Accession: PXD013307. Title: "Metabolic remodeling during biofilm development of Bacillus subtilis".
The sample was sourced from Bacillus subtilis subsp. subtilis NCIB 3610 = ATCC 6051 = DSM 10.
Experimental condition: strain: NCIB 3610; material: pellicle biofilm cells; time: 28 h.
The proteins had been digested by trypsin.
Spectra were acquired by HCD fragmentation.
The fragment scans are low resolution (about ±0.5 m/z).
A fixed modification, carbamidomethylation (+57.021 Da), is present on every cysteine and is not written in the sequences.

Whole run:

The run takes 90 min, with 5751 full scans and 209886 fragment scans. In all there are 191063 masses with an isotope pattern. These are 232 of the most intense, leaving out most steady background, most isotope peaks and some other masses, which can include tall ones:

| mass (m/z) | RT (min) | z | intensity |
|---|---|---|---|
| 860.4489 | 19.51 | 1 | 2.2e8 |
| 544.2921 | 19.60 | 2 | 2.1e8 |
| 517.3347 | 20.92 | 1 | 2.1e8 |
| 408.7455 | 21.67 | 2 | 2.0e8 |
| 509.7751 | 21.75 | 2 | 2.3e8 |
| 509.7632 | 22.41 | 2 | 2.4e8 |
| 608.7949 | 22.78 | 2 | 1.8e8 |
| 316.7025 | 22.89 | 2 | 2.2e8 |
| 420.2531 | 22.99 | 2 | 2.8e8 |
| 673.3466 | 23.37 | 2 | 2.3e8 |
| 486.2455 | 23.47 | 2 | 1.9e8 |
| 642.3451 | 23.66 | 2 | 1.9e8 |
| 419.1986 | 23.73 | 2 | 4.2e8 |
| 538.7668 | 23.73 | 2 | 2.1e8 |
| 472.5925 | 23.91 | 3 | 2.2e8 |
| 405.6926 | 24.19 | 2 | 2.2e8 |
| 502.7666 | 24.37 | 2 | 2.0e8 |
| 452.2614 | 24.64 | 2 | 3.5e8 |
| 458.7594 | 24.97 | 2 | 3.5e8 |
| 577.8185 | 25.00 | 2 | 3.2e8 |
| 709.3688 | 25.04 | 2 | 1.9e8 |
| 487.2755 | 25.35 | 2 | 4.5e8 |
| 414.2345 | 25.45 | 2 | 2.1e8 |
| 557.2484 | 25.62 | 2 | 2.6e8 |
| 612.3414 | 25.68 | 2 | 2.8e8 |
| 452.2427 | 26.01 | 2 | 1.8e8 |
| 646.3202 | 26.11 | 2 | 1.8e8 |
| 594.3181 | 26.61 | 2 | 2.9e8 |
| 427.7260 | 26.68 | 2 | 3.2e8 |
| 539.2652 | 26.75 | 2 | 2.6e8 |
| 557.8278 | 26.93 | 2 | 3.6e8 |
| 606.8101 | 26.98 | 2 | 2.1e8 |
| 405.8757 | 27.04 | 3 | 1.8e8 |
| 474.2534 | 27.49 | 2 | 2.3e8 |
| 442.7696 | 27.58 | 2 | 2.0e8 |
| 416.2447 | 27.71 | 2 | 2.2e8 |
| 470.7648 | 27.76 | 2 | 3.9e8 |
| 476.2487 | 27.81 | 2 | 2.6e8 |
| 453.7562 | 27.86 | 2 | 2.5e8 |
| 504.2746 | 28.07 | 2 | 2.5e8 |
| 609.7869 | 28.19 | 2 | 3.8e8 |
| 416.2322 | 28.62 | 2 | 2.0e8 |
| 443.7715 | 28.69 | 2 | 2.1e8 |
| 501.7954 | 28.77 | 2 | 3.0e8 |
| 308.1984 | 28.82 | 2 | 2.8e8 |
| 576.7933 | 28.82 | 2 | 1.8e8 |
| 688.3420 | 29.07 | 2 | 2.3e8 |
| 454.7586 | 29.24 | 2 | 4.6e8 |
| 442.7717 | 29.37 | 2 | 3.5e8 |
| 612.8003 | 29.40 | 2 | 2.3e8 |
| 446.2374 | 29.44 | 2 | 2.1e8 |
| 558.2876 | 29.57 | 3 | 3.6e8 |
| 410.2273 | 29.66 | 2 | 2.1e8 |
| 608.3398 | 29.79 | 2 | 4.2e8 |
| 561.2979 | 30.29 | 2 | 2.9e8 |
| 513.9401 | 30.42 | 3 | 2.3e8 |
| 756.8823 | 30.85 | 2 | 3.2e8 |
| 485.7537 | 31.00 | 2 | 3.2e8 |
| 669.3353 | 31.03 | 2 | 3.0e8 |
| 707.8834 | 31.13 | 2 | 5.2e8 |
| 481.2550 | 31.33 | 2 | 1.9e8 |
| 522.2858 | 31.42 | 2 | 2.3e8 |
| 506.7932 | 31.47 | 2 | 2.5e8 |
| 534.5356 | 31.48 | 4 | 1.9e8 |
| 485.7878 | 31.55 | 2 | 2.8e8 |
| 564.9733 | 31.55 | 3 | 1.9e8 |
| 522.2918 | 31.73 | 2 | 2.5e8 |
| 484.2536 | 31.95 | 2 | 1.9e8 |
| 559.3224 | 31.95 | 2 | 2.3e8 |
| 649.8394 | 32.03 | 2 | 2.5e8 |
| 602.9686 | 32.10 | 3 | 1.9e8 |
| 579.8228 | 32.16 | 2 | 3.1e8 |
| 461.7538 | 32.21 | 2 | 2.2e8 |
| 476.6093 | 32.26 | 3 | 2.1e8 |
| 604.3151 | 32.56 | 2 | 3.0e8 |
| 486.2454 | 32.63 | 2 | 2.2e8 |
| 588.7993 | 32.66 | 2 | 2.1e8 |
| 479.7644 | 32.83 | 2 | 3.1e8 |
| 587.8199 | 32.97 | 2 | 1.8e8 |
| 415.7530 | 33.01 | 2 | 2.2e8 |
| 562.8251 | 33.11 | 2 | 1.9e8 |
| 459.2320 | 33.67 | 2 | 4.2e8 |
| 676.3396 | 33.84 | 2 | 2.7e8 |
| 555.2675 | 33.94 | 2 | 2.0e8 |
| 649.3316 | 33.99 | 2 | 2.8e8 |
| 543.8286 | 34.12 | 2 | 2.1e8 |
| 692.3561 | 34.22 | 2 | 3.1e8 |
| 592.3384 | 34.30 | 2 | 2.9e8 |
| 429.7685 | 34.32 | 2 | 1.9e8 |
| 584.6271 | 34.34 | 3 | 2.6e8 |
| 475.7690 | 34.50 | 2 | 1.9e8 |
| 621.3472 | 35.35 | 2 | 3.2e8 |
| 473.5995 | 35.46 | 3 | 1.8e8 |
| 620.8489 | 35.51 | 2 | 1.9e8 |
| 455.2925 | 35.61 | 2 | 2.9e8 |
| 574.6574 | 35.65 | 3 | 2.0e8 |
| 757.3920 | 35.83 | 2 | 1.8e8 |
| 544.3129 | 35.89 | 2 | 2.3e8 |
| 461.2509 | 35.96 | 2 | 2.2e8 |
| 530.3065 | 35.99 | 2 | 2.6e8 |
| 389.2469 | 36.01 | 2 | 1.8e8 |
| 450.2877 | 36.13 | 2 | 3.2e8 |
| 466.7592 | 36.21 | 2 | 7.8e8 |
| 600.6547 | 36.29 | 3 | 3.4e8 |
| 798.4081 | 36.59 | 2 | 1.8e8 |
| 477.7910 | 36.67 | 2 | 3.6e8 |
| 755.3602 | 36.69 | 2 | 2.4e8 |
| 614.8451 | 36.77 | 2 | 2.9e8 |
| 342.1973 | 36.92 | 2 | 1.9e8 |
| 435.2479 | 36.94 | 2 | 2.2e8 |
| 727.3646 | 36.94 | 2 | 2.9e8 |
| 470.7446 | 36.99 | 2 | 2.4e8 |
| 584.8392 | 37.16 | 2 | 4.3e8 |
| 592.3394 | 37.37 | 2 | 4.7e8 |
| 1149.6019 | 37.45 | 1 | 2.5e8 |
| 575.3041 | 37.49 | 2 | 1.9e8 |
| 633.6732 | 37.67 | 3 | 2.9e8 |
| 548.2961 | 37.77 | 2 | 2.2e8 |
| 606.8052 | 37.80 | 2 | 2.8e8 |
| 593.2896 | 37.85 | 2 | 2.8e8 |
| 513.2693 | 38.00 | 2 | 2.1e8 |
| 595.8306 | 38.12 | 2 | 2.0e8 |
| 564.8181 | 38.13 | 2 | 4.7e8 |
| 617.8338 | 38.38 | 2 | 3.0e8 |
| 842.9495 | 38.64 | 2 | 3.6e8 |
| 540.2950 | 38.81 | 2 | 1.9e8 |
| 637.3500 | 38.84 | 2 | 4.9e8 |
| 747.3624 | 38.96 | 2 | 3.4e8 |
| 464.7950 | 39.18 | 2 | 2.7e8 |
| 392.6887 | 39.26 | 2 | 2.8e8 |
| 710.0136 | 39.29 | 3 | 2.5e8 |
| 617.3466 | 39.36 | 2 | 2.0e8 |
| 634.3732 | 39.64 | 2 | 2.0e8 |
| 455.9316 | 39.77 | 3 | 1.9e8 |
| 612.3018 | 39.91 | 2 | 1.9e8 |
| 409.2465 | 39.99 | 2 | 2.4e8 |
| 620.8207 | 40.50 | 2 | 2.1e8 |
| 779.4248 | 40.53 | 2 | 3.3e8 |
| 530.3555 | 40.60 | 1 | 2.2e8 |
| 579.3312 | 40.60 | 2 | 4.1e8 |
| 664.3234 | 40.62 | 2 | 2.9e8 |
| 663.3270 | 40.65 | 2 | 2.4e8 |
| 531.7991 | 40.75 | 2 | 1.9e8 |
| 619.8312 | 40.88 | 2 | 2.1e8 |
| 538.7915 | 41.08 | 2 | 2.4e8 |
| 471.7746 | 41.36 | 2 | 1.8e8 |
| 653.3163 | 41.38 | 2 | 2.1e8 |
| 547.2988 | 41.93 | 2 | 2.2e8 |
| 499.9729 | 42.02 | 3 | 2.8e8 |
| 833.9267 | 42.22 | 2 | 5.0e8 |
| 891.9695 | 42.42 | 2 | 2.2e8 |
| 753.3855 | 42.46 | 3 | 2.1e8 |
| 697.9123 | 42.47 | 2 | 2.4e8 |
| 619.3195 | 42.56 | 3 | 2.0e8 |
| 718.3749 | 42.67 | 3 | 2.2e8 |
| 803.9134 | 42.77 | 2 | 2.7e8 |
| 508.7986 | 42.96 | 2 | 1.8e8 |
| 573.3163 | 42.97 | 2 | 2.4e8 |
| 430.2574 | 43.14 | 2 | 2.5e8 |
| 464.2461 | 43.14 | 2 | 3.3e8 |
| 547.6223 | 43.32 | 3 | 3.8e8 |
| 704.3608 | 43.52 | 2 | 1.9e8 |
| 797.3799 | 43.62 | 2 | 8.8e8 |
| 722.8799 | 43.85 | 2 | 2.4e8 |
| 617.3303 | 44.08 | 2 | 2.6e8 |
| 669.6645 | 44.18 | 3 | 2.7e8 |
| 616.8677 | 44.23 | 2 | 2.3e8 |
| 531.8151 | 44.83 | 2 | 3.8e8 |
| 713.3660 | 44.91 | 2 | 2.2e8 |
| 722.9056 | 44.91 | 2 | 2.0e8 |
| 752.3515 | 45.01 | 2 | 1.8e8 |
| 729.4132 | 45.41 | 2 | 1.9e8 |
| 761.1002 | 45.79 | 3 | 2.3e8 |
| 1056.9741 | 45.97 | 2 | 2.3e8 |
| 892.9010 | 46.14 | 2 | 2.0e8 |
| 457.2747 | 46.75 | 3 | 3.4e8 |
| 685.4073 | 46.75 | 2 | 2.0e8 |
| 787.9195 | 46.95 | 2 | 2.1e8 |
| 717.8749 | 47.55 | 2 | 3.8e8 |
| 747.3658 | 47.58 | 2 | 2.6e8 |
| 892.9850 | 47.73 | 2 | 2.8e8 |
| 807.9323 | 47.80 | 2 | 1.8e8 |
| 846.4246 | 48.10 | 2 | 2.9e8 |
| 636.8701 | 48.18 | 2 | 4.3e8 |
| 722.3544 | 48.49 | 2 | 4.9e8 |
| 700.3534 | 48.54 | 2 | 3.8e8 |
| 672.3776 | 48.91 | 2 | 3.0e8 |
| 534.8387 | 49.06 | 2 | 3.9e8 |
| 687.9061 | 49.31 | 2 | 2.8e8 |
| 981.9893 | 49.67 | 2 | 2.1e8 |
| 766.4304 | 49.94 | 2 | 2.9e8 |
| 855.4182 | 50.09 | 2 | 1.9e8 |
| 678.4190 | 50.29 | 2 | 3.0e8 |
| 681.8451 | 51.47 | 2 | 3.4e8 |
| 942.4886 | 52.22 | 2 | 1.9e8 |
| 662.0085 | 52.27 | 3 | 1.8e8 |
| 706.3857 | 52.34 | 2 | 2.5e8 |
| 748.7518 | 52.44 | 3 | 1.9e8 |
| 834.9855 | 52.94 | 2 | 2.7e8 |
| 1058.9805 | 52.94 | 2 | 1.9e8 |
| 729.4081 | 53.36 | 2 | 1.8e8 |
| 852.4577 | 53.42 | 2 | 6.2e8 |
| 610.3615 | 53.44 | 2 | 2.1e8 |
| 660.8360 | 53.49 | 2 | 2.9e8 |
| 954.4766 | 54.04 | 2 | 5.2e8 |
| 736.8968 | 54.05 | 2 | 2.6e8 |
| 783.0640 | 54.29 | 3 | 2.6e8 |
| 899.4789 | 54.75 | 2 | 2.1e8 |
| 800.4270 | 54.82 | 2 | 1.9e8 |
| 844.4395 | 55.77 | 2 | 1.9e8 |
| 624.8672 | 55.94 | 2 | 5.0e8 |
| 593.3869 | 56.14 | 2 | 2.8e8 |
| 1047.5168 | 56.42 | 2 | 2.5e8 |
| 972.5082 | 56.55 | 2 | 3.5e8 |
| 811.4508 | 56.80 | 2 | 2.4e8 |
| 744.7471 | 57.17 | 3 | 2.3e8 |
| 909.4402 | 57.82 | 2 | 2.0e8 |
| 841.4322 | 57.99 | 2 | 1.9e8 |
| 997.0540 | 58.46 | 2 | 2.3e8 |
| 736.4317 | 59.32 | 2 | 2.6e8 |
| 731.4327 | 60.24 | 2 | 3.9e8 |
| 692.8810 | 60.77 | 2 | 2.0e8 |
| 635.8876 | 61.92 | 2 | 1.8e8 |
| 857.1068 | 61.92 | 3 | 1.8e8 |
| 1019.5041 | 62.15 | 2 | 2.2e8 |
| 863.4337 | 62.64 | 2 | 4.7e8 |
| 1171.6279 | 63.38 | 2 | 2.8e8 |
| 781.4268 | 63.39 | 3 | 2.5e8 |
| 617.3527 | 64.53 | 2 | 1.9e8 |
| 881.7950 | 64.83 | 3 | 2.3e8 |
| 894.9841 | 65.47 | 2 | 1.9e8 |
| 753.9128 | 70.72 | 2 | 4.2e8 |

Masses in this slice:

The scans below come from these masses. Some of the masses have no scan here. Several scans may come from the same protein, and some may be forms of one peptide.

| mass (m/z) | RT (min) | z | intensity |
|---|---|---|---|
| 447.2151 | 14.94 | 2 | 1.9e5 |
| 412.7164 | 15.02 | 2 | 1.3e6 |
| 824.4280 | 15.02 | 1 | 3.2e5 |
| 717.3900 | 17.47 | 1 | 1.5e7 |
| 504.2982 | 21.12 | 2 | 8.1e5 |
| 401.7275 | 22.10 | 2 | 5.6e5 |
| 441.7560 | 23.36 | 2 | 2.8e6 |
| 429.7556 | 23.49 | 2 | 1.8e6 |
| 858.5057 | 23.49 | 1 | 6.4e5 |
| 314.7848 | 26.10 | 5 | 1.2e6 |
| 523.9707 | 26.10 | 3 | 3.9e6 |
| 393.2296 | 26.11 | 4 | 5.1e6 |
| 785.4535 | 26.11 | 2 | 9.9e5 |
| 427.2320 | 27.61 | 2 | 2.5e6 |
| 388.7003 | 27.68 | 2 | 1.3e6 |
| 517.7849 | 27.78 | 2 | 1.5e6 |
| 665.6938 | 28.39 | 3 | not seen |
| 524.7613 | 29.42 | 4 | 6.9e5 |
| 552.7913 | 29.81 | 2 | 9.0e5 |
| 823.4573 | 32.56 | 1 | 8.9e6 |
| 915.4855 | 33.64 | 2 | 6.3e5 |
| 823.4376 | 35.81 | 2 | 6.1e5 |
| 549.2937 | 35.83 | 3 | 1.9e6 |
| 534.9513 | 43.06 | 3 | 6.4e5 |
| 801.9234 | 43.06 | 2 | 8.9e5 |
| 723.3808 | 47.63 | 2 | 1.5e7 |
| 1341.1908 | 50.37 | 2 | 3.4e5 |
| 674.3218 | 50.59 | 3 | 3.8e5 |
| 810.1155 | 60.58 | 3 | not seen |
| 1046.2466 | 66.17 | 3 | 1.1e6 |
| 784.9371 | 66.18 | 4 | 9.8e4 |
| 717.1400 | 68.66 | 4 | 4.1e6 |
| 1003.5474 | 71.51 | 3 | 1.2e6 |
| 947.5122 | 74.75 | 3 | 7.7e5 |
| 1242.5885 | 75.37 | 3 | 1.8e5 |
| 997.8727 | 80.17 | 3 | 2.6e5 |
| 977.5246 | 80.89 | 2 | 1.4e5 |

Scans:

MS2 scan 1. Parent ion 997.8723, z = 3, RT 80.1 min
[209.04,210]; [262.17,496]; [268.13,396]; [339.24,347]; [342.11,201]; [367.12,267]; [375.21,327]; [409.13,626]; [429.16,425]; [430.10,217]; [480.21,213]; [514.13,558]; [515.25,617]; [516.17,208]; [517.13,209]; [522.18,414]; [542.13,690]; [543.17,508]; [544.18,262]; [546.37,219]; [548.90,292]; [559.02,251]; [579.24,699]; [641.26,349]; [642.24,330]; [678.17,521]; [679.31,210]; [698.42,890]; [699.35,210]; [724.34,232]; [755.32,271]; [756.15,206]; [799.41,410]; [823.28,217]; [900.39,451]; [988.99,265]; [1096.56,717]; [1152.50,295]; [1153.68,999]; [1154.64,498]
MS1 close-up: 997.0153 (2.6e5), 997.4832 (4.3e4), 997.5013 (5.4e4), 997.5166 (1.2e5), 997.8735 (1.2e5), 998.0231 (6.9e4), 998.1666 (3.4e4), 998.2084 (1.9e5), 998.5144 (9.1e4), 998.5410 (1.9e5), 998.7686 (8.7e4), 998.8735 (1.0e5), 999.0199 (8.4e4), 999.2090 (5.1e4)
Plausible peptides:
#1 [Gln->pyro-Glu]-QSIPLGVIAGFADATGGGGWGPVTTPILLSR | good, 90%
Peak identities:
262.17	y2
375.21	y3
698.42	y6
799.41	y7
900.39	y8
1096.56	y10
548.90	y10++
1153.68	y11
409.13	b4
522.18	b5
579.24	b6
678.17	b7
679.31	b7 M+1
699.35	y6 M+1
1154.64	y11 M+1

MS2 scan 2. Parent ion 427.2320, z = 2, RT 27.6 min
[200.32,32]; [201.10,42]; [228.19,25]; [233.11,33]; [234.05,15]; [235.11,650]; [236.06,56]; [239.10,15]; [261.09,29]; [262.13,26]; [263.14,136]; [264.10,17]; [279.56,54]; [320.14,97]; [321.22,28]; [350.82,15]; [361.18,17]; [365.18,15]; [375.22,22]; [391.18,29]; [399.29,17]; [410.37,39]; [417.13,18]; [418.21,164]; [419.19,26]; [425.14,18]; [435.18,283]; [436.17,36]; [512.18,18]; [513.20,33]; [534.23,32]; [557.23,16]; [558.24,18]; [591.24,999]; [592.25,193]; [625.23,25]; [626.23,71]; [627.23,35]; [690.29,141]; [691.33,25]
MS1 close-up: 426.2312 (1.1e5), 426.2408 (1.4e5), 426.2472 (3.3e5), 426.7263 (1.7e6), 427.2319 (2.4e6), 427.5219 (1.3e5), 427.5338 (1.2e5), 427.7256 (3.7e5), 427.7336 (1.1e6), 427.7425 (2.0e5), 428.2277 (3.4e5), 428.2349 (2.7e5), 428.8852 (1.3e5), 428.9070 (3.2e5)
Plausible peptides:
#1 YVGVPYR | firm, 99%
Peak identities:
435.18	y3
534.23	y4
591.24	y5
690.29	y6
263.14	b2
320.14	b3
235.11	a2
391.18	a4
436.17	y3 M+1
592.25	y5 M+1
691.33	y6 M+1

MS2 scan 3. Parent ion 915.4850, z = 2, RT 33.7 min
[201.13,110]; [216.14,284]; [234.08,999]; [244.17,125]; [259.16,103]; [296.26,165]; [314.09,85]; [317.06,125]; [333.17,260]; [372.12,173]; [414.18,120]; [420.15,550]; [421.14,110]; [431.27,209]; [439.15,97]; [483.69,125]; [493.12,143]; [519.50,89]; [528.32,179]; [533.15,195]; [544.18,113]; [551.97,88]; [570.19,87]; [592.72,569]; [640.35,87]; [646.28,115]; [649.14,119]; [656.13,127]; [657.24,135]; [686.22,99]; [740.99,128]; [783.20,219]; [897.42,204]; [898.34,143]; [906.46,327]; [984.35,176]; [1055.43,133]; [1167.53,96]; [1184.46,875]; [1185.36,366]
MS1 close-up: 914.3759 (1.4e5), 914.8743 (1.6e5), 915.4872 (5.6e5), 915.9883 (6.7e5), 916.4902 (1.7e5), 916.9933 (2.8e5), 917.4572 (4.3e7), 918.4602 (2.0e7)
Plausible peptides:
#1 EAQQIREEAEIISVSK | firm, 99%
Peak identities:
234.08	y2
333.17	y3
420.15	y4
533.15	y5
646.28	y6
201.13	b2
570.19	b5
984.35	b8
1055.43	b9
528.32	b9++
1184.46	b10
592.72	b10++
216.14	y2-H2O
439.15	b4-H2O
1167.53	b10-NH3
906.46	precursor-H2O++
421.14	y4 M+1
1185.36	b10 M+1

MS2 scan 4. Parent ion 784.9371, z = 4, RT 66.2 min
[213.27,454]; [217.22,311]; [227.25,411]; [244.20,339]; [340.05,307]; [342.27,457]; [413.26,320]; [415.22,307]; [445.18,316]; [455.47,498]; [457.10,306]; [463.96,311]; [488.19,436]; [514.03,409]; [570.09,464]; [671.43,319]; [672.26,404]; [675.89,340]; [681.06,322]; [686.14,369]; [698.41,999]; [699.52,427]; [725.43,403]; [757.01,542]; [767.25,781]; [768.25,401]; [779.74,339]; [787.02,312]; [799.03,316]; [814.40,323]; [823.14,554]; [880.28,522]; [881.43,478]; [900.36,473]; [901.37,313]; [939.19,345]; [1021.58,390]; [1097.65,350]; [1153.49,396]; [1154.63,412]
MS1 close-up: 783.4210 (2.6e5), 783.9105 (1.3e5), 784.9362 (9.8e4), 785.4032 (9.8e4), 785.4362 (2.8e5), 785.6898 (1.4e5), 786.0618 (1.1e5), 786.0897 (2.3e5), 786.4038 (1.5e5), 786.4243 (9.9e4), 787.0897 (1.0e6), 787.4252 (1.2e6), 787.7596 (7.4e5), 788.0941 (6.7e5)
Compared with scan 1, the neutral mass is about 145.12 Da heavier. The peaks in common include scan 1's y6, y8 and y11.
Plausible peptides:
#1 KQSIPLGVIAGFADATGGGGWGPVTTPILLSR | good, 90%
Peak identities:
488.19	y4
698.41	y6
900.36	y8
1153.49	y11
457.10	b4
699.52	y6 M+1
901.37	y8 M+1

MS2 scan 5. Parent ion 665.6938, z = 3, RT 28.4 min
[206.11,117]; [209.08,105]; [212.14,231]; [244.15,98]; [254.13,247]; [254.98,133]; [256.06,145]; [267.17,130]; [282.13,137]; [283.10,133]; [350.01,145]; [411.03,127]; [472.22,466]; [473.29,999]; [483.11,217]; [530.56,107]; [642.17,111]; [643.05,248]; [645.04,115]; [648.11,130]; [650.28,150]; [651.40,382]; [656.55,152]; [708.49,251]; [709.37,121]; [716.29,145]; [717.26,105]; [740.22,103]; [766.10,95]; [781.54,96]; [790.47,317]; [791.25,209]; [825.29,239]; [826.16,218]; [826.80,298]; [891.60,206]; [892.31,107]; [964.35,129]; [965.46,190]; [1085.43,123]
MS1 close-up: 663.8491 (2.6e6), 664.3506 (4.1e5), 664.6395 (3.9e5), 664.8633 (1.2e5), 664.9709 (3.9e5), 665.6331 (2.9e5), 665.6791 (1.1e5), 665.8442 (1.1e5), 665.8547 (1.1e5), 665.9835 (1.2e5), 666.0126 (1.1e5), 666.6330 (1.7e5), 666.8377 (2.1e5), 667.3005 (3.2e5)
Plausible peptides: unassigned

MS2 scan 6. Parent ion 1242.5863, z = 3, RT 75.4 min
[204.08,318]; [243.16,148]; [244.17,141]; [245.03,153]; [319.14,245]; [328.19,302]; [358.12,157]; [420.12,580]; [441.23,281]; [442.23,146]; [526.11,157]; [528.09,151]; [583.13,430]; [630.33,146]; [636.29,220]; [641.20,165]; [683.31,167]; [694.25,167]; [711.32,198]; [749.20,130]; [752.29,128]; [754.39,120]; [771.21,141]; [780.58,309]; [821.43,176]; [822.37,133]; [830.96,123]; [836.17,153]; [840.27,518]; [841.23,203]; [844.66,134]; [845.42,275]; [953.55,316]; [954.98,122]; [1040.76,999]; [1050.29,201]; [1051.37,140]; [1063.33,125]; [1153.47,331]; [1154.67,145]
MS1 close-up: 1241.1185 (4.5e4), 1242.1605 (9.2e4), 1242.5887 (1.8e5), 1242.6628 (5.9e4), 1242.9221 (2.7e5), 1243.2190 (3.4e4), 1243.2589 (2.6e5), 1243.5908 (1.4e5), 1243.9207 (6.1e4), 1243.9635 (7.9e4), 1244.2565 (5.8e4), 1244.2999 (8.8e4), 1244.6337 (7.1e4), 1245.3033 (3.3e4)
Plausible peptides:
#1 NGLTLHLDDACSFDELLDGLQNMLSIEQYTDGK | good, 90%
Peak identities:
204.08	y2
319.14	y3
420.12	y4
583.13	y5
711.32	y6
840.27	y7
953.55	y8
1153.47	y10
636.29	b6
780.58	b14++
694.25	y6-NH3
358.12	a4
841.23	y7 M+1
1154.67	y10 M+1

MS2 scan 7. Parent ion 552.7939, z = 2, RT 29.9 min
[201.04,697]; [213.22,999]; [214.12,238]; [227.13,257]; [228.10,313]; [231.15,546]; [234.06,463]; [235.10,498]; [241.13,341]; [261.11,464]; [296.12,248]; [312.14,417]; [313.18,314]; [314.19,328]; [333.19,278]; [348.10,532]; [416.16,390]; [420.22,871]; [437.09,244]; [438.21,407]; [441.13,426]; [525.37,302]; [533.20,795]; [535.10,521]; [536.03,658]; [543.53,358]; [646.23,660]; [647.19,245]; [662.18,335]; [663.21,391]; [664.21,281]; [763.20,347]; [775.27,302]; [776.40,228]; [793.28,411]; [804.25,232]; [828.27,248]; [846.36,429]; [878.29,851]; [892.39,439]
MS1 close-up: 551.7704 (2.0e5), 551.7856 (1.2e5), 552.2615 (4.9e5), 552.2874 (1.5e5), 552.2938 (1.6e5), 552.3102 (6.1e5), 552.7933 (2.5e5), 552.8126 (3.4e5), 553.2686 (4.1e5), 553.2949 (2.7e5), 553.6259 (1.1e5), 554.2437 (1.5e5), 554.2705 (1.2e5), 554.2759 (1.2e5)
Relative to scan 3, this peptide measures about 725.38 Da lighter. The peaks in common include scan 3's y2, y3, y4, y5 and y6.
Plausible peptides:
#1 EEAEIISVSK | firm, 99%
Peak identities:
234.06	y2
333.19	y3
420.22	y4
533.20	y5
646.23	y6
775.27	y7
846.36	y8
543.53	precursor-H2O++
647.19	y6 M+1

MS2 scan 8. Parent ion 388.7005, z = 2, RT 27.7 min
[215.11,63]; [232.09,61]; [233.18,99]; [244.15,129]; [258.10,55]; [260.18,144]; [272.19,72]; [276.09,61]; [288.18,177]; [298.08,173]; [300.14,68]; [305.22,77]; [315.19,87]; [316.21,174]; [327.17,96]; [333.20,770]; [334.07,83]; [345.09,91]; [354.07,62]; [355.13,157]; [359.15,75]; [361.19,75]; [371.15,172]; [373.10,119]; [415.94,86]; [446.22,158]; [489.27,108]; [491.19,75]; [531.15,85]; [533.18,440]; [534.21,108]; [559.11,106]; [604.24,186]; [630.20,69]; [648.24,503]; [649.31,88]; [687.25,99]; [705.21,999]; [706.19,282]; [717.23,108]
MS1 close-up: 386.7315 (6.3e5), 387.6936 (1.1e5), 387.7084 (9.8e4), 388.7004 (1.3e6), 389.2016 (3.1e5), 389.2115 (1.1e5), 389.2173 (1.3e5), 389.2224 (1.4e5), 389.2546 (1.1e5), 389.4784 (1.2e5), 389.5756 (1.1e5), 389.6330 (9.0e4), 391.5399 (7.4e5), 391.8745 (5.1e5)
Plausible peptides:
#1 AGDSLWK | firm, 98%
Peak identities:
333.20	y2
446.22	y3
533.18	y4
648.24	y5
705.21	y6
244.15	b3
315.19	y2-H2O
258.10	y4-H2O++
687.25	y6-H2O
534.21	y4 M+1
649.31	y5 M+1
706.19	y6 M+1

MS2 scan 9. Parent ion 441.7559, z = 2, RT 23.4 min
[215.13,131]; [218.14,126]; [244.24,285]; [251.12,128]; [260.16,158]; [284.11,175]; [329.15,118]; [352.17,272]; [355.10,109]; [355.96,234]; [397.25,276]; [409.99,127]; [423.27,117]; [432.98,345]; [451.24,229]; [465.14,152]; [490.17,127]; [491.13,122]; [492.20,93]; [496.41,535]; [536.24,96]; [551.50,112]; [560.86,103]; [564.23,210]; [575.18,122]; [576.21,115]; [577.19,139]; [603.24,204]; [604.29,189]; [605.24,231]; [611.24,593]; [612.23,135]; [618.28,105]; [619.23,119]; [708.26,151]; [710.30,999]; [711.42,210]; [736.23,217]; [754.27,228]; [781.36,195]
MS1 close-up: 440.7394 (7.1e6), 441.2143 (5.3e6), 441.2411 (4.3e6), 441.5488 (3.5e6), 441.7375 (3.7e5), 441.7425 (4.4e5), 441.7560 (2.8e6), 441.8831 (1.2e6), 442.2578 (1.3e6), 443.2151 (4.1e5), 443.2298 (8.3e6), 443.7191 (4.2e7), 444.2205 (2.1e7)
Plausible peptides:
#1 TAVDVHLK | firm, 99%
Peak identities:
260.16	y2
397.25	y3
496.41	y4
611.24	y5
710.30	y6
781.36	y7
736.23	b7
605.24	b6-H2O
432.98	precursor-H2O++
612.23	y5 M+1
711.42	y6 M+1

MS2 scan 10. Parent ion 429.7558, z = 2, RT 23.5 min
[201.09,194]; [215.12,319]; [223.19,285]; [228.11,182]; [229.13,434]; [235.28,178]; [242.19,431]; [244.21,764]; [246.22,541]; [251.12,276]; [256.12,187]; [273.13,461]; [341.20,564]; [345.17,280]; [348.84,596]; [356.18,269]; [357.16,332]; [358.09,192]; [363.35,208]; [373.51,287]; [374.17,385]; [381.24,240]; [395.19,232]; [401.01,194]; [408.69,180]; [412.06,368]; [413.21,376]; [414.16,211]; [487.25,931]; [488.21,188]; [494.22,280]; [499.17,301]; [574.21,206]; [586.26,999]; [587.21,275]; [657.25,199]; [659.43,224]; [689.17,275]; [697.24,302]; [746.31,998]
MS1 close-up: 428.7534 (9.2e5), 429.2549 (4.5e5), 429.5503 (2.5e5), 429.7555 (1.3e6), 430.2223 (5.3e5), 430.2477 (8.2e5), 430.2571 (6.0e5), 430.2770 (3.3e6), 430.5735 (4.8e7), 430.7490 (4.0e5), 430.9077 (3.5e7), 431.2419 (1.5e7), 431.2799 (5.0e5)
Plausible peptides:
#1 SGQVLQVK | firm, 98%
Peak identities:
246.22	y2
374.17	y3
487.25	y4
244.21	y4++
586.26	y5
273.13	b3
228.11	y2-H2O
356.18	y3-H2O
256.12	b3-NH3
488.21	y4 M+1
587.21	y5 M+1

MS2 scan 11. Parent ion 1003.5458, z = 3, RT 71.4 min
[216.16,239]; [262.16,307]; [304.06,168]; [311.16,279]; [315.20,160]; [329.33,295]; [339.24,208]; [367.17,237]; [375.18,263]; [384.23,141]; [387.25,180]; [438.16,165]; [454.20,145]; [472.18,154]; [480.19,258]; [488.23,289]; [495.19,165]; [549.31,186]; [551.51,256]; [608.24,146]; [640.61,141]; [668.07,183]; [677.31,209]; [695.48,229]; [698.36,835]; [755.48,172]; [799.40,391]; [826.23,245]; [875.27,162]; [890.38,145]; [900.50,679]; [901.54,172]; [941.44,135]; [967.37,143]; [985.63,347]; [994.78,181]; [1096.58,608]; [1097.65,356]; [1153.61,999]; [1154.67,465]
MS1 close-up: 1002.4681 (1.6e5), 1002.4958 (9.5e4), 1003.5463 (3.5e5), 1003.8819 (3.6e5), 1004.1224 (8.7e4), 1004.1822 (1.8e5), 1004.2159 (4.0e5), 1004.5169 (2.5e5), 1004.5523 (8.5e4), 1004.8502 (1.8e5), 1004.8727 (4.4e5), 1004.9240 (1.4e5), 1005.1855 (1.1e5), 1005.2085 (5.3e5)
Relative to scan 1, this peptide measures about 17.02 Da heavier. Shared peaks include that scan's y2, y3, y6, y7, y8, y10 and y11. Moved by the same mass: scan 1's b7 to 695.48.
Plausible peptides:
#1 QSIPLGVIAGFADATGGGGWGPVTTPILLSR | good, 90%
Peak identities:
262.16	y2
375.18	y3
488.23	y4
698.36	y6
799.40	y7
900.50	y8
1096.58	y10
1153.61	y11
216.16	b2
329.33	b3
695.48	b7
311.16	b3-H2O
677.31	b7-H2O
901.54	y8 M+1
1097.65	y10 M+1

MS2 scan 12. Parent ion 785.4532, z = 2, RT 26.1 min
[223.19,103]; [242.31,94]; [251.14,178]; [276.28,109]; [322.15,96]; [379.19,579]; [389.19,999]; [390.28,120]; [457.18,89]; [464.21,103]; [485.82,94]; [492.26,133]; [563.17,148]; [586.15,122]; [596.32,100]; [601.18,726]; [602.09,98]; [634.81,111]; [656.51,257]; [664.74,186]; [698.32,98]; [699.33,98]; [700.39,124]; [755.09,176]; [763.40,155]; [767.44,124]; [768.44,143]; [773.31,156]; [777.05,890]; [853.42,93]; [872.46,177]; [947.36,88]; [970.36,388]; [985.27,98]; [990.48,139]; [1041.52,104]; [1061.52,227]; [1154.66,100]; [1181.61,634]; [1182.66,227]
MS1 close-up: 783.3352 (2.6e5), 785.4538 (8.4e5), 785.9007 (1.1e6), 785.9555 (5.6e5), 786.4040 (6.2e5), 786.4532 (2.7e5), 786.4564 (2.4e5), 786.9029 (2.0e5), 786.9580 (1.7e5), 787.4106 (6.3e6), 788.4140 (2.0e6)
Plausible peptides:
#1 LQHLAHLRPDLTR | firm, 99%
Peak identities:
276.28	y2
389.19	y3
601.18	y5
596.32	y10++
379.19	b3
492.26	b4
563.17	b5
700.39	b6
1181.61	b10
698.32	b12++
853.42	y7-NH3
990.48	y8-NH3
1061.52	y9-NH3
464.21	a4
390.28	y3 M+1
602.09	y5 M+1
1182.66	b10 M+1

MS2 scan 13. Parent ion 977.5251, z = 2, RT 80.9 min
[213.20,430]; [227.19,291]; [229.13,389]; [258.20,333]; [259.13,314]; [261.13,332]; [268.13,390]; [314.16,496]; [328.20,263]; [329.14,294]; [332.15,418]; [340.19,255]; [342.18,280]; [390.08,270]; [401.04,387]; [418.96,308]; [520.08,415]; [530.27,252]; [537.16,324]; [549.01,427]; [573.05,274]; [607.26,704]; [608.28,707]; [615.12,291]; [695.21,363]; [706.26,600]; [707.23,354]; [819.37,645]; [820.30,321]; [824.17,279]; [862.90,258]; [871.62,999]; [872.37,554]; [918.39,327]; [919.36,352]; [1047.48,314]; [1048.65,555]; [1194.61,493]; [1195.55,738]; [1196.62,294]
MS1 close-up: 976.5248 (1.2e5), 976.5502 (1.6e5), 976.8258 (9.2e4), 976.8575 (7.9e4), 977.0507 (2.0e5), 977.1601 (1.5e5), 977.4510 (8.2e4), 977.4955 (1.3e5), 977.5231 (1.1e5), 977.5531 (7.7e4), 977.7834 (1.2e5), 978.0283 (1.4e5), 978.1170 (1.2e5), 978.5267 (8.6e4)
Plausible peptides:
#1 IVPSFSEFEVLVSMLTR | firm, 99%
Peak identities:
520.08	y4
607.26	y5
706.26	y6
819.37	y7
918.39	y8
1047.48	y9
1194.61	y10
871.62	y15++
213.20	b2
707.23	y6 M+1
820.30	y7 M+1

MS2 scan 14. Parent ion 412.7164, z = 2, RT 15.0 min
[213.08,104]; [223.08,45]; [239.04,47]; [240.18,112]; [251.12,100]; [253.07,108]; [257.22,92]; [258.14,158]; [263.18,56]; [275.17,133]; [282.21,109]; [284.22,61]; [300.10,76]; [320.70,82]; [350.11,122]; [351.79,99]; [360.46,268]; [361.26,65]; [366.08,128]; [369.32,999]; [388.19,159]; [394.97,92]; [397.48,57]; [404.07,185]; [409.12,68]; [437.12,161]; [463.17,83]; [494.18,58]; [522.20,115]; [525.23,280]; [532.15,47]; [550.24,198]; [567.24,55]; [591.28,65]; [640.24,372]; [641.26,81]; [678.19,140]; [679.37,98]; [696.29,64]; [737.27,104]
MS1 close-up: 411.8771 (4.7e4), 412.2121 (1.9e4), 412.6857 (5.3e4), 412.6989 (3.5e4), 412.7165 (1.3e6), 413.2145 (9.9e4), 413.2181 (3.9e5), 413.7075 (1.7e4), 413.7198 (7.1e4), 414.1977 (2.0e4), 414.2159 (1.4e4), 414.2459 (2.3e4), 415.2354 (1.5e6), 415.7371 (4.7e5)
Plausible peptides:
#1 SPDHIQK | firm, 99%
Peak identities:
275.17	y2
388.19	y3
525.23	y4
263.18	y4++
640.24	y5
320.70	y5++
737.27	y6
369.32	y6++
300.10	b3
437.12	b4
550.24	b5
678.19	b6
532.15	b5-H2O
409.12	a4
522.20	a5
641.26	y5 M+1

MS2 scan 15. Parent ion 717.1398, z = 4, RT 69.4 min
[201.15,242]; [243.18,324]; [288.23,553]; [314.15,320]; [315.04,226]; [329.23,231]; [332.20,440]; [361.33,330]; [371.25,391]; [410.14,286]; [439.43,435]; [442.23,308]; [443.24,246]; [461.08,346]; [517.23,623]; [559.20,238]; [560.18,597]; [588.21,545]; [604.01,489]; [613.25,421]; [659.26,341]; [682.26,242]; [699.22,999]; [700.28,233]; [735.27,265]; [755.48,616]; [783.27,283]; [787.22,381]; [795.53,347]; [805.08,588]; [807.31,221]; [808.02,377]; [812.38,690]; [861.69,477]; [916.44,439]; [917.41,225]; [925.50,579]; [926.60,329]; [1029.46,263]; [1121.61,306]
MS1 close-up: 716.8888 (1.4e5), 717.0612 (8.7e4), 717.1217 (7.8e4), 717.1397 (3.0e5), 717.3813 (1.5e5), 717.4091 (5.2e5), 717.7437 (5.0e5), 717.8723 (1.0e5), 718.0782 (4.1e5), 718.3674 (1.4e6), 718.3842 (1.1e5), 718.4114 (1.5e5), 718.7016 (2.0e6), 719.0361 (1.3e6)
Plausible peptides:
#1 MFMLFHLAFTTGLRQGELLGLRWK | fair, 65%
#2 another sequence or form | speculative, 35%
Peak identities:
659.26	y5
735.27	y12++
410.14	b3
807.31	b6
699.22	b12++

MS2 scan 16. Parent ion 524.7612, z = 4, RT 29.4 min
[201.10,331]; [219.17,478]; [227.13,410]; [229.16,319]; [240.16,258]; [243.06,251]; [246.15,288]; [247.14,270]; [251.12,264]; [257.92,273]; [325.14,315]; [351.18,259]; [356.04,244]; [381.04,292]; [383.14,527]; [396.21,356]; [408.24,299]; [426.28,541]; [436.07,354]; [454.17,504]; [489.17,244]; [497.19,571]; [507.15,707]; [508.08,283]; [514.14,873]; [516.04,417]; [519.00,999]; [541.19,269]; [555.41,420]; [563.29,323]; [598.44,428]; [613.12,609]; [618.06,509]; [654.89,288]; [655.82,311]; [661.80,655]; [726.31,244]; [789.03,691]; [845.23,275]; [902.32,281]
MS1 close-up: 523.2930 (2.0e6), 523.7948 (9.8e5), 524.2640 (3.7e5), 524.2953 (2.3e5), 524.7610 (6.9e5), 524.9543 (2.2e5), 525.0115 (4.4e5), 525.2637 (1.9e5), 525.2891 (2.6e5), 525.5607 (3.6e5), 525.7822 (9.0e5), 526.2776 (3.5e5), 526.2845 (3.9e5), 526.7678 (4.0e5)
Plausible peptides:
#1 LDYQHTEKPEELVMHAR | firm, 99%
Peak identities:
246.15	y2
383.14	y3
514.14	y4
257.92	y4++
613.12	y5
726.31	y6
541.19	y9++
789.03	y13++
661.80	y16+++
229.16	b2
201.10	a2

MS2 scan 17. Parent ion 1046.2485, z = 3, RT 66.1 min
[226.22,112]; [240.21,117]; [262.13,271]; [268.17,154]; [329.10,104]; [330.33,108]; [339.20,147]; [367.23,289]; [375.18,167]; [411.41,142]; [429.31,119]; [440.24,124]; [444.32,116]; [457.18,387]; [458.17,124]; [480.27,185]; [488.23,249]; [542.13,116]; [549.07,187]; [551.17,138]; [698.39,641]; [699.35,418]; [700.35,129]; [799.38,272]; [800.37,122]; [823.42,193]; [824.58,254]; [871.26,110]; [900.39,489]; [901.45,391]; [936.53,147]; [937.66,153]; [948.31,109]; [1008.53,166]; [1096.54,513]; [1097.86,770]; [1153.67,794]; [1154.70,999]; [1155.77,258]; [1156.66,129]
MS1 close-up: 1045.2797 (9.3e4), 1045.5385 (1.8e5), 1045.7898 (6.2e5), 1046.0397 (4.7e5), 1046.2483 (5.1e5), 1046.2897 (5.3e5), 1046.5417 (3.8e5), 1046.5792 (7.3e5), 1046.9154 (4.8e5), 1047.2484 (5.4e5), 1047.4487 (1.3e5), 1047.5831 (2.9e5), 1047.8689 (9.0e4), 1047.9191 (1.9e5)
The same neutral mass as scan 4, in a different charge state and at about the same time. Shared peaks include that scan's b4, y4, y6, y8 and y11.
Plausible peptides:
#1 KQSIPLGVIAGFADATGGGGWGPVTTPILLSR | good, 90%
Peak identities:
262.13	y2
375.18	y3
488.23	y4
698.39	y6
799.38	y7
900.39	y8
1096.54	y10
1153.67	y11
457.18	b4
823.42	b8
936.53	b9
871.26	b19++
440.24	b4-NH3
458.17	b4 M+1
800.37	y7 M+1

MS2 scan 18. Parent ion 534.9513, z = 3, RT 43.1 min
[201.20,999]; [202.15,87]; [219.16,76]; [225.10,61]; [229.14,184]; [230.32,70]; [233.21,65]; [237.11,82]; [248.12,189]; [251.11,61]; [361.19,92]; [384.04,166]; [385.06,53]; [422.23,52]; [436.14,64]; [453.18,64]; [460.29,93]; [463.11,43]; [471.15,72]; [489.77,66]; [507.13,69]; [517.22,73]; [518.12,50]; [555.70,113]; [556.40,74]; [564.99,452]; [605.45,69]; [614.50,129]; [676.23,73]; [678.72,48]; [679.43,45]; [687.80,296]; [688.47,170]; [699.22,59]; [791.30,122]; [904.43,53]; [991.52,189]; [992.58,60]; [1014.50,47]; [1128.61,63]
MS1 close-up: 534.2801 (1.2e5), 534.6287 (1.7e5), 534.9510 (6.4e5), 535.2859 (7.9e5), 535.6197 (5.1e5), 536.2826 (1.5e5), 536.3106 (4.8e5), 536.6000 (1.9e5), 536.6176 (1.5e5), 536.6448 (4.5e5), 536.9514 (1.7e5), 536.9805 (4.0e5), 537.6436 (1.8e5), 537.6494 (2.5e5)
Plausible peptides:
#1 DLFVHSIDSEVITK | firm, 99%
Peak identities:
248.12	y2
361.19	y3
460.29	y4
676.23	y6
791.30	y7
904.43	y8
991.52	y9
1128.61	y10
564.99	y10++
614.50	y11++
687.80	y12++
229.14	b2
699.22	b6
1014.50	b9
555.70	y10-H2O++
605.45	y11-H2O++
201.20	a2
992.58	y9 M+1

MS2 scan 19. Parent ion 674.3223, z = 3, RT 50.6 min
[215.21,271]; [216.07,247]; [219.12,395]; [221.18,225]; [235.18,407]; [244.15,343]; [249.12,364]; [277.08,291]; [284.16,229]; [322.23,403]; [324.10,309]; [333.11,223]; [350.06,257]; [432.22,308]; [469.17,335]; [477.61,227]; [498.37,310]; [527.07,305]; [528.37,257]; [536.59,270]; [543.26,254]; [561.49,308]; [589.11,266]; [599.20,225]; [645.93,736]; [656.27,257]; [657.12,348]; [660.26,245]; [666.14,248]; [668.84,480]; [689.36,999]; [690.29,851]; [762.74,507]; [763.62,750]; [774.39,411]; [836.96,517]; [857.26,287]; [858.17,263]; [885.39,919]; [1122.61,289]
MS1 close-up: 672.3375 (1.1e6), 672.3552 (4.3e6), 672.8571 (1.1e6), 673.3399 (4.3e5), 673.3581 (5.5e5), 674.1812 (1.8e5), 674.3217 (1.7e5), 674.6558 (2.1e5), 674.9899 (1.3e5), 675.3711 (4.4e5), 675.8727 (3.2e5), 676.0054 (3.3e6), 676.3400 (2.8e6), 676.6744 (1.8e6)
Plausible peptides: not identified

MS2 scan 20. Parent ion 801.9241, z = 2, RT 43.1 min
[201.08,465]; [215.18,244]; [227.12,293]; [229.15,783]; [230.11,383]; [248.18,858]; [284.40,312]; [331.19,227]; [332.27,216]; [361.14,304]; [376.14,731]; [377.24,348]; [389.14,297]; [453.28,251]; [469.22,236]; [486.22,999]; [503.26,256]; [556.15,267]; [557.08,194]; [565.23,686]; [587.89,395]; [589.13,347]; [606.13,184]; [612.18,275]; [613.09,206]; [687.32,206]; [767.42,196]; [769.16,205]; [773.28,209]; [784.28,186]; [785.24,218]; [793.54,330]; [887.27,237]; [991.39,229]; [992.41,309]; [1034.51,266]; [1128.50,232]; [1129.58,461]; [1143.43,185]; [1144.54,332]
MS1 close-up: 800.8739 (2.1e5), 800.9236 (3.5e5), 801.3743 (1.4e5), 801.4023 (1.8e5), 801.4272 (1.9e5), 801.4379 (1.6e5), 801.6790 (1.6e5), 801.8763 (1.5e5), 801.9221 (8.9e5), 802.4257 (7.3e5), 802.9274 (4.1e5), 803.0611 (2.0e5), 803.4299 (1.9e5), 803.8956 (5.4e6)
The same neutral mass as scan 18, at another charge and at about the same time. The peaks in common include scan 18's b2, y2, y3, y9, y10 and y10++.
Plausible peptides:
#1 DLFVHSIDSEVITK | firm, 99%
Peak identities:
248.18	y2
361.14	y3
991.39	y9
1128.50	y10
565.23	y10++
229.15	b2
376.14	b3
612.18	b5
1143.43	b10
773.28	y7-H2O
201.08	a2
784.28	a7

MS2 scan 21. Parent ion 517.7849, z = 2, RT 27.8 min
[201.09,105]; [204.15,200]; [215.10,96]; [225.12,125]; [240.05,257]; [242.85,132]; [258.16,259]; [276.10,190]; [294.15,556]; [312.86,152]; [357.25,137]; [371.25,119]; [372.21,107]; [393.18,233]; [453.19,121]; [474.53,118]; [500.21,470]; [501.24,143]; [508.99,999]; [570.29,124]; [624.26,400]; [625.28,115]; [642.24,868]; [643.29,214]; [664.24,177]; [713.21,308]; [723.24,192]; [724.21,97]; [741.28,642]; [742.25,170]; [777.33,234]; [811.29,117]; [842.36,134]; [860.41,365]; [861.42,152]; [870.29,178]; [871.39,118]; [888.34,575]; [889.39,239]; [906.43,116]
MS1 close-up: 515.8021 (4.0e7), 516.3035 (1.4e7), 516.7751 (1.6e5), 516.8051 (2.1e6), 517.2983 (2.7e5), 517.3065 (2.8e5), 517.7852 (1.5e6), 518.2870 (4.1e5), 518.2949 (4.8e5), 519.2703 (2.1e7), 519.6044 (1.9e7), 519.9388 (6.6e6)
Plausible peptides:
#1 EQIRDVFK | firm, 99%
Peak identities:
294.15	y2
393.18	y3
664.24	y5
777.33	y6
453.19	y7++
258.16	b2
642.24	b5
741.28	b6
888.34	b7
276.10	y2-H2O
240.05	b2-H2O
624.26	b5-H2O
723.24	b6-H2O
870.29	b7-H2O
371.25	b3 or b6++
508.99	precursor-H2O++
625.28	b5-H2O M+1
643.29	b5 M+1
724.21	b6-H2O M+1
742.25	b6 M+1
889.39	b7 M+1

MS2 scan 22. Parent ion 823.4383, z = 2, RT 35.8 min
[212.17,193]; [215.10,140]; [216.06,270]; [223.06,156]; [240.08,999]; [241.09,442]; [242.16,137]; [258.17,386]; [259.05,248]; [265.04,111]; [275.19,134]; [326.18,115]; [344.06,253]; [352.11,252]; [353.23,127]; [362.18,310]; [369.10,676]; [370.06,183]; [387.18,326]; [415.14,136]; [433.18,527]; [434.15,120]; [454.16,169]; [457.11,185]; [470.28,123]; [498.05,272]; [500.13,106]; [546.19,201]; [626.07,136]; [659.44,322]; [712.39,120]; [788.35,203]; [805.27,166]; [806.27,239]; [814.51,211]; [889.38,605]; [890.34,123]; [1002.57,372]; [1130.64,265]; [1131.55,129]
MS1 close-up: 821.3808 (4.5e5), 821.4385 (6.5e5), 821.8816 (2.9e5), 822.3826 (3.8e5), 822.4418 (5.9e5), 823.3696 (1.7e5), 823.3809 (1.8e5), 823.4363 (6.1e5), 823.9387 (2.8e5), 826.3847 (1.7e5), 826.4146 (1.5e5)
Plausible peptides:
#1 EQEEQLTELIASKK | firm, 99%
Peak identities:
275.19	y2
362.18	y3
433.18	y4
546.19	y5
659.44	y6
788.35	y7
889.38	y8
1002.57	y9
1130.64	y10
258.17	b2
387.18	b3
415.14	y4-H2O
240.08	b2-H2O
369.10	b3-H2O
498.05	b4-H2O
626.07	b5-H2O
814.51	precursor-H2O++
434.15	y4 M+1
890.34	y8 M+1
1131.55	y10 M+1

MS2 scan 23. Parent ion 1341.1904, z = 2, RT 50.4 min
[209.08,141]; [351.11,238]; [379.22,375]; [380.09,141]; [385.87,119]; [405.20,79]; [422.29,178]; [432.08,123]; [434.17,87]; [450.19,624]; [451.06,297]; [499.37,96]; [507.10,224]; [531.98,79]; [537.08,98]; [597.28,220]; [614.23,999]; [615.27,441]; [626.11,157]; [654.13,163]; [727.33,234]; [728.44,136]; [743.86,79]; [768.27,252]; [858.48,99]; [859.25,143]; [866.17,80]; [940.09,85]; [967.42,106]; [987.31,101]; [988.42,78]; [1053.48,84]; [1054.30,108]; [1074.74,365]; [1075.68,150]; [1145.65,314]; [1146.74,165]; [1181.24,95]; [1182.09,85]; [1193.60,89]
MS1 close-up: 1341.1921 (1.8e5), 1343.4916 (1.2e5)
Plausible peptides:
#1 GIAHAGFNGNNQAVIAASEMLPTQLR as its M+1 isotope | firm, 98%
Peak identities:
614.23	y5
727.33	y6
858.48	y7
987.31	y8
1074.74	y9
1145.65	y10
379.22	b4
450.19	b5
507.10	b6
654.13	b7
768.27	b8
1053.48	b11
1181.24	b12
597.28	y5-NH3
432.08	b5-H2O
351.11	a4
422.29	a5
626.11	a7
615.27	y5 M+1
728.44	y6 M+1
988.42	y8 M+1
1075.68	y9 M+1
1146.74	y10 M+1
1182.09	b12 M+1

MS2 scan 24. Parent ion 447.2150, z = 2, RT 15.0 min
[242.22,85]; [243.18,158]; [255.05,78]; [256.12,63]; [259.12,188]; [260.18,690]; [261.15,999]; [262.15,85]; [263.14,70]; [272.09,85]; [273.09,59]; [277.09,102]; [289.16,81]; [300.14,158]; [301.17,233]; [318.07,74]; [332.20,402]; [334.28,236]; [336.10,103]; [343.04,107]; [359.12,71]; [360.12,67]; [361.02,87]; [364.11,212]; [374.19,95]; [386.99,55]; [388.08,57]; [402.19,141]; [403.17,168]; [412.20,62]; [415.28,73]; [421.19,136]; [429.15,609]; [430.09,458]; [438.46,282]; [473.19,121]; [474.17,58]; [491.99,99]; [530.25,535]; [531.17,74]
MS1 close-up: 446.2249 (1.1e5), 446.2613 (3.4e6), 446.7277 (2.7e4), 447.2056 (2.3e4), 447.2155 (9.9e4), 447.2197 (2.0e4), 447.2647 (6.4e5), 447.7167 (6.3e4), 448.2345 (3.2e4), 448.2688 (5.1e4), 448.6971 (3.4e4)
Plausible peptides: not identified

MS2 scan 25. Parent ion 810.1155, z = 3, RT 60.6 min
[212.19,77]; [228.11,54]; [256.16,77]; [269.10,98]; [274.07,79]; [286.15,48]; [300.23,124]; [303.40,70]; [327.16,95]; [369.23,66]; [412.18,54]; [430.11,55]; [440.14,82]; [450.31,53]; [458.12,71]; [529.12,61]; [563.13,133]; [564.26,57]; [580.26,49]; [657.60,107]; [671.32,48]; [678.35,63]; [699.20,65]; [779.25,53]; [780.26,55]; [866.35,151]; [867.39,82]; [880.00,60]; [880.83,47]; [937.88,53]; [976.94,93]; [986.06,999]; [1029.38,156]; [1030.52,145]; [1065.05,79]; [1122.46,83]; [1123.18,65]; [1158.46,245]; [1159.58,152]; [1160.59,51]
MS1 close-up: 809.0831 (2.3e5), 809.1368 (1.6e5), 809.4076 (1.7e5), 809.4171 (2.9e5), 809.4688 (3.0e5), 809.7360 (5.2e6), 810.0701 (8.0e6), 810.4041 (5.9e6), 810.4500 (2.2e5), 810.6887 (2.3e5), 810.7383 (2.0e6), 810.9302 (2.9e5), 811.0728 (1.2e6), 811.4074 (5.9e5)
Plausible peptides: none found

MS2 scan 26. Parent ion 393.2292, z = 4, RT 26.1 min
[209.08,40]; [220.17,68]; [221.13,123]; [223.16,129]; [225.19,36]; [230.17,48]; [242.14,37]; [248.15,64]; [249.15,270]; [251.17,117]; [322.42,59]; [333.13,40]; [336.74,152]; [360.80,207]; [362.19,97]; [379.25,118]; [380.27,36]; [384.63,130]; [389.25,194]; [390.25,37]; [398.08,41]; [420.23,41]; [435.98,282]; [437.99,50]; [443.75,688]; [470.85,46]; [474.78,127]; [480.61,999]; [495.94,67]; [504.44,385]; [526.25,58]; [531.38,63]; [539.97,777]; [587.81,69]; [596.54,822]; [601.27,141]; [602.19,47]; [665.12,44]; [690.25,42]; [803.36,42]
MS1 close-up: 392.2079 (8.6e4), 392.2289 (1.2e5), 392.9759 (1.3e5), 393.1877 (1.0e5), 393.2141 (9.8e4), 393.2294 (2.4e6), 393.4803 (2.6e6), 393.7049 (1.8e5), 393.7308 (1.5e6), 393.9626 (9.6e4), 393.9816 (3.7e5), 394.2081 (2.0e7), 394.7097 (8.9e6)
Same neutral mass as scan 12, at another charge and at about the same time. Recurring here: that scan's y3, y5 and y10++.
Plausible peptides:
#1 LQHLAHLRPDLTR | firm, 99%
Peak identities:
389.25	y3
601.27	y5
435.98	y7++
336.74	y8+++
539.97	y9++
596.54	y10++
665.12	y11++
443.75	y11+++
242.14	b2
225.19	b2-NH3
362.19	b3-NH3
379.25	b3 or y6++
504.44	y4 or y8++
390.25	y3 M+1
602.19	y5 M+1

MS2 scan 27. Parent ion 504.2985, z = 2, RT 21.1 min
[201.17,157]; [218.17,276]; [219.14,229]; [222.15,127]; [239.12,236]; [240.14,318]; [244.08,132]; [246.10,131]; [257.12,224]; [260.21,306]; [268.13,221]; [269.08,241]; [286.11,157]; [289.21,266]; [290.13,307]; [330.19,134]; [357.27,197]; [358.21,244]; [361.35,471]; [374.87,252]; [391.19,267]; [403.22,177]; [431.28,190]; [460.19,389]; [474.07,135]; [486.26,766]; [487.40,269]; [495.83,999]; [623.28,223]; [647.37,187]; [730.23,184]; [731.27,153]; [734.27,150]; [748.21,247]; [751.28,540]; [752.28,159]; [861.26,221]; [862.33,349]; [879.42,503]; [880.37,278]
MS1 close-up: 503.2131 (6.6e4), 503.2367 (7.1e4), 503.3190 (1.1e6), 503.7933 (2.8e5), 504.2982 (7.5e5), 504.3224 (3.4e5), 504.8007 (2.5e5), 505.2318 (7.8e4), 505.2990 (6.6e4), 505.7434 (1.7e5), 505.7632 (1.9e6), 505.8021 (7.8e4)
Plausible peptides:
#1 KQQYVTIK | firm, 99%
Peak identities:
260.21	y2
361.35	y3
460.19	y4
623.28	y5
751.28	y6
879.42	y7
257.12	b2
647.37	b5
748.21	b6
861.26	b7
734.27	y6-NH3
239.12	b2-H2O
240.14	b2-NH3
730.23	b6-H2O
357.27	a3
431.28	b7++ or y7-H2O++
752.28	y6 M+1
880.37	y7 M+1

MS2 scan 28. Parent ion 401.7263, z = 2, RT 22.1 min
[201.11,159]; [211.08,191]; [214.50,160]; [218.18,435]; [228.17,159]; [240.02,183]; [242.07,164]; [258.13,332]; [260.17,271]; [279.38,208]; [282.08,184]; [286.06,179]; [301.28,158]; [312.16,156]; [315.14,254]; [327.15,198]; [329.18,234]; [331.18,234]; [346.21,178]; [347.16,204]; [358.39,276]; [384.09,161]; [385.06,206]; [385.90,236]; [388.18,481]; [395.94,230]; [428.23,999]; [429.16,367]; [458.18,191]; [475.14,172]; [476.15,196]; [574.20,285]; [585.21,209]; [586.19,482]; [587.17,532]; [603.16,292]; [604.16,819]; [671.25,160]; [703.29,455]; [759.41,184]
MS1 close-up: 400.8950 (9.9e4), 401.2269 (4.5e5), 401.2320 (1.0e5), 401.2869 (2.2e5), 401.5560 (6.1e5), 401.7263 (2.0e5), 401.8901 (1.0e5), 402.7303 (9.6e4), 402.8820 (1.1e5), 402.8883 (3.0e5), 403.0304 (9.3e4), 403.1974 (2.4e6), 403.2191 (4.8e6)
Plausible peptides: no confident match

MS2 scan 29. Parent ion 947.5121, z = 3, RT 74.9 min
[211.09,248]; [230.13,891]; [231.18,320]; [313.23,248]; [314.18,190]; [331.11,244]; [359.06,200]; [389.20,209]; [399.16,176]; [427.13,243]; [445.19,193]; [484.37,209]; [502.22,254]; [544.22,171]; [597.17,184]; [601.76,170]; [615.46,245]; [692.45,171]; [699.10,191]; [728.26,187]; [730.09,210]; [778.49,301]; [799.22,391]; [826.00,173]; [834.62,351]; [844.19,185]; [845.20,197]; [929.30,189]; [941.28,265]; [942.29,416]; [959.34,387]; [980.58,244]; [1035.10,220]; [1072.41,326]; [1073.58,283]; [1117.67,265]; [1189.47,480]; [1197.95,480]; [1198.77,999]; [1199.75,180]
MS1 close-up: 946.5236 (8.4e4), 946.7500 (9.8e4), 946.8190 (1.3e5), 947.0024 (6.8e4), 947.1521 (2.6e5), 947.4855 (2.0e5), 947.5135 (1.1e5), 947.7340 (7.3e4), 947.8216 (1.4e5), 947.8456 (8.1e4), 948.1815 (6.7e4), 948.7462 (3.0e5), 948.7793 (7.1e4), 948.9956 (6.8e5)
Plausible peptides: no peptide assigned

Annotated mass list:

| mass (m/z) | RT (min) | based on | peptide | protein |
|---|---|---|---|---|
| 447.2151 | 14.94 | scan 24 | unknown | - |
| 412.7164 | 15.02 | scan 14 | SPDHIQK | minC |
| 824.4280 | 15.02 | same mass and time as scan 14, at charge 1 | SPDHIQK | minC |
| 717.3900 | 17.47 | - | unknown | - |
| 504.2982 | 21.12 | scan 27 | KQQYVTIK | minC |
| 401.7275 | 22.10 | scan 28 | unknown | - |
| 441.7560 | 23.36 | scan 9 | TAVDVHLK | ytnM |
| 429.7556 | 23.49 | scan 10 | SGQVLQVK | minC |
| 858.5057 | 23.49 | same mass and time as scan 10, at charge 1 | SGQVLQVK | minC |
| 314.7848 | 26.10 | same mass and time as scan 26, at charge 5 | LQHLAHLRPDLTR | minC |
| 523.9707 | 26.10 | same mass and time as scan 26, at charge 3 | LQHLAHLRPDLTR | minC |
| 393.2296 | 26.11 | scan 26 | LQHLAHLRPDLTR | minC |
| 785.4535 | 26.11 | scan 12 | LQHLAHLRPDLTR | minC |
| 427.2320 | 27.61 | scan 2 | YVGVPYR | cwlS |
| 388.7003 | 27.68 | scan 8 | AGDSLWK | cwlS |
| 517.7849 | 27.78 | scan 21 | EQIRDVFK | lutB |
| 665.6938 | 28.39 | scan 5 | unknown | - |
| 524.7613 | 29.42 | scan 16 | LDYQHTEKPEELVMHAR | lutB |
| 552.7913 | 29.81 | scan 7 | EEAEIISVSK | minC |
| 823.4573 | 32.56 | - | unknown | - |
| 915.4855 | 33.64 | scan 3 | EAQQIREEAEIISVSK | minC |
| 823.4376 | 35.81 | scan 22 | EQEEQLTELIASKK | minC |
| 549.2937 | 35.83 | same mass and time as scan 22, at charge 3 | EQEEQLTELIASKK | minC |
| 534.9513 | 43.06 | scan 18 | DLFVHSIDSEVITK | minC |
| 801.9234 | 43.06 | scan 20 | DLFVHSIDSEVITK | minC |
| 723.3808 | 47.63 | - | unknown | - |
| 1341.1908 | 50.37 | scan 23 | GIAHAGFNGNNQAVIAASEMLPTQLR as its M+1 isotope | minC |
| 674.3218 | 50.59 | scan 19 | unknown | - |
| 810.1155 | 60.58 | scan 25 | unknown | - |
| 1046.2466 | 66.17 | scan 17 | KQSIPLGVIAGFADATGGGGWGPVTTPILLSR | ytnM |
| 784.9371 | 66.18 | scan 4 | KQSIPLGVIAGFADATGGGGWGPVTTPILLSR | ytnM |
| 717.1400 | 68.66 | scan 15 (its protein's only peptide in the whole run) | MFMLFHLAFTTGLRQGELLGLRWK (uncertain) | Tyrosine-type recombinase/integrase (A0AC62A1T5), if the peptide is right (rests on one peptide) |
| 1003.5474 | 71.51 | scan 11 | QSIPLGVIAGFADATGGGGWGPVTTPILLSR | ytnM |
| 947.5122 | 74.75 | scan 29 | unknown | - |
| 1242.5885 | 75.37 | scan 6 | NGLTLHLDDACSFDELLDGLQNMLSIEQYTDGK | minC |
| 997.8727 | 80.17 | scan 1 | [Gln->pyro-Glu]-QSIPLGVIAGFADATGGGGWGPVTTPILLSR | ytnM |
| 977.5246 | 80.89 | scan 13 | IVPSFSEFEVLVSMLTR | lutB |

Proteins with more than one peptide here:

- Scans 1, 4, 9, 11 and 17: 3 peptides of Probable membrane transporter protein YtnM (ytnM, O34430). These scans cover residues 136-167 and 291-298 of its 300 residues.
- Scans 2 and 8: 2 peptides of D-gamma-glutamyl-meso-diaminopimelic acid endopeptidase CwlS (cwlS, O31852). These scans cover residues 231-237 and 309-315 of its 414 residues.
- Scans 3, 6, 7, 10, 12, 14, 18, 20, 22, 23, 26 and 27: 10 peptides of Septum site-determining protein MinC (minC, Q01463). These scans cover residues 5-12, 16-48, 66-93, 95-110, 114-121, 150-175, 183-189 and 209-221 of its 226 residues.
- Scans 13, 16 and 21: 3 peptides of Lactate utilization protein B (lutB, O07021). These scans cover residues 164-171, 174-190 and 245-261 of its 479 residues.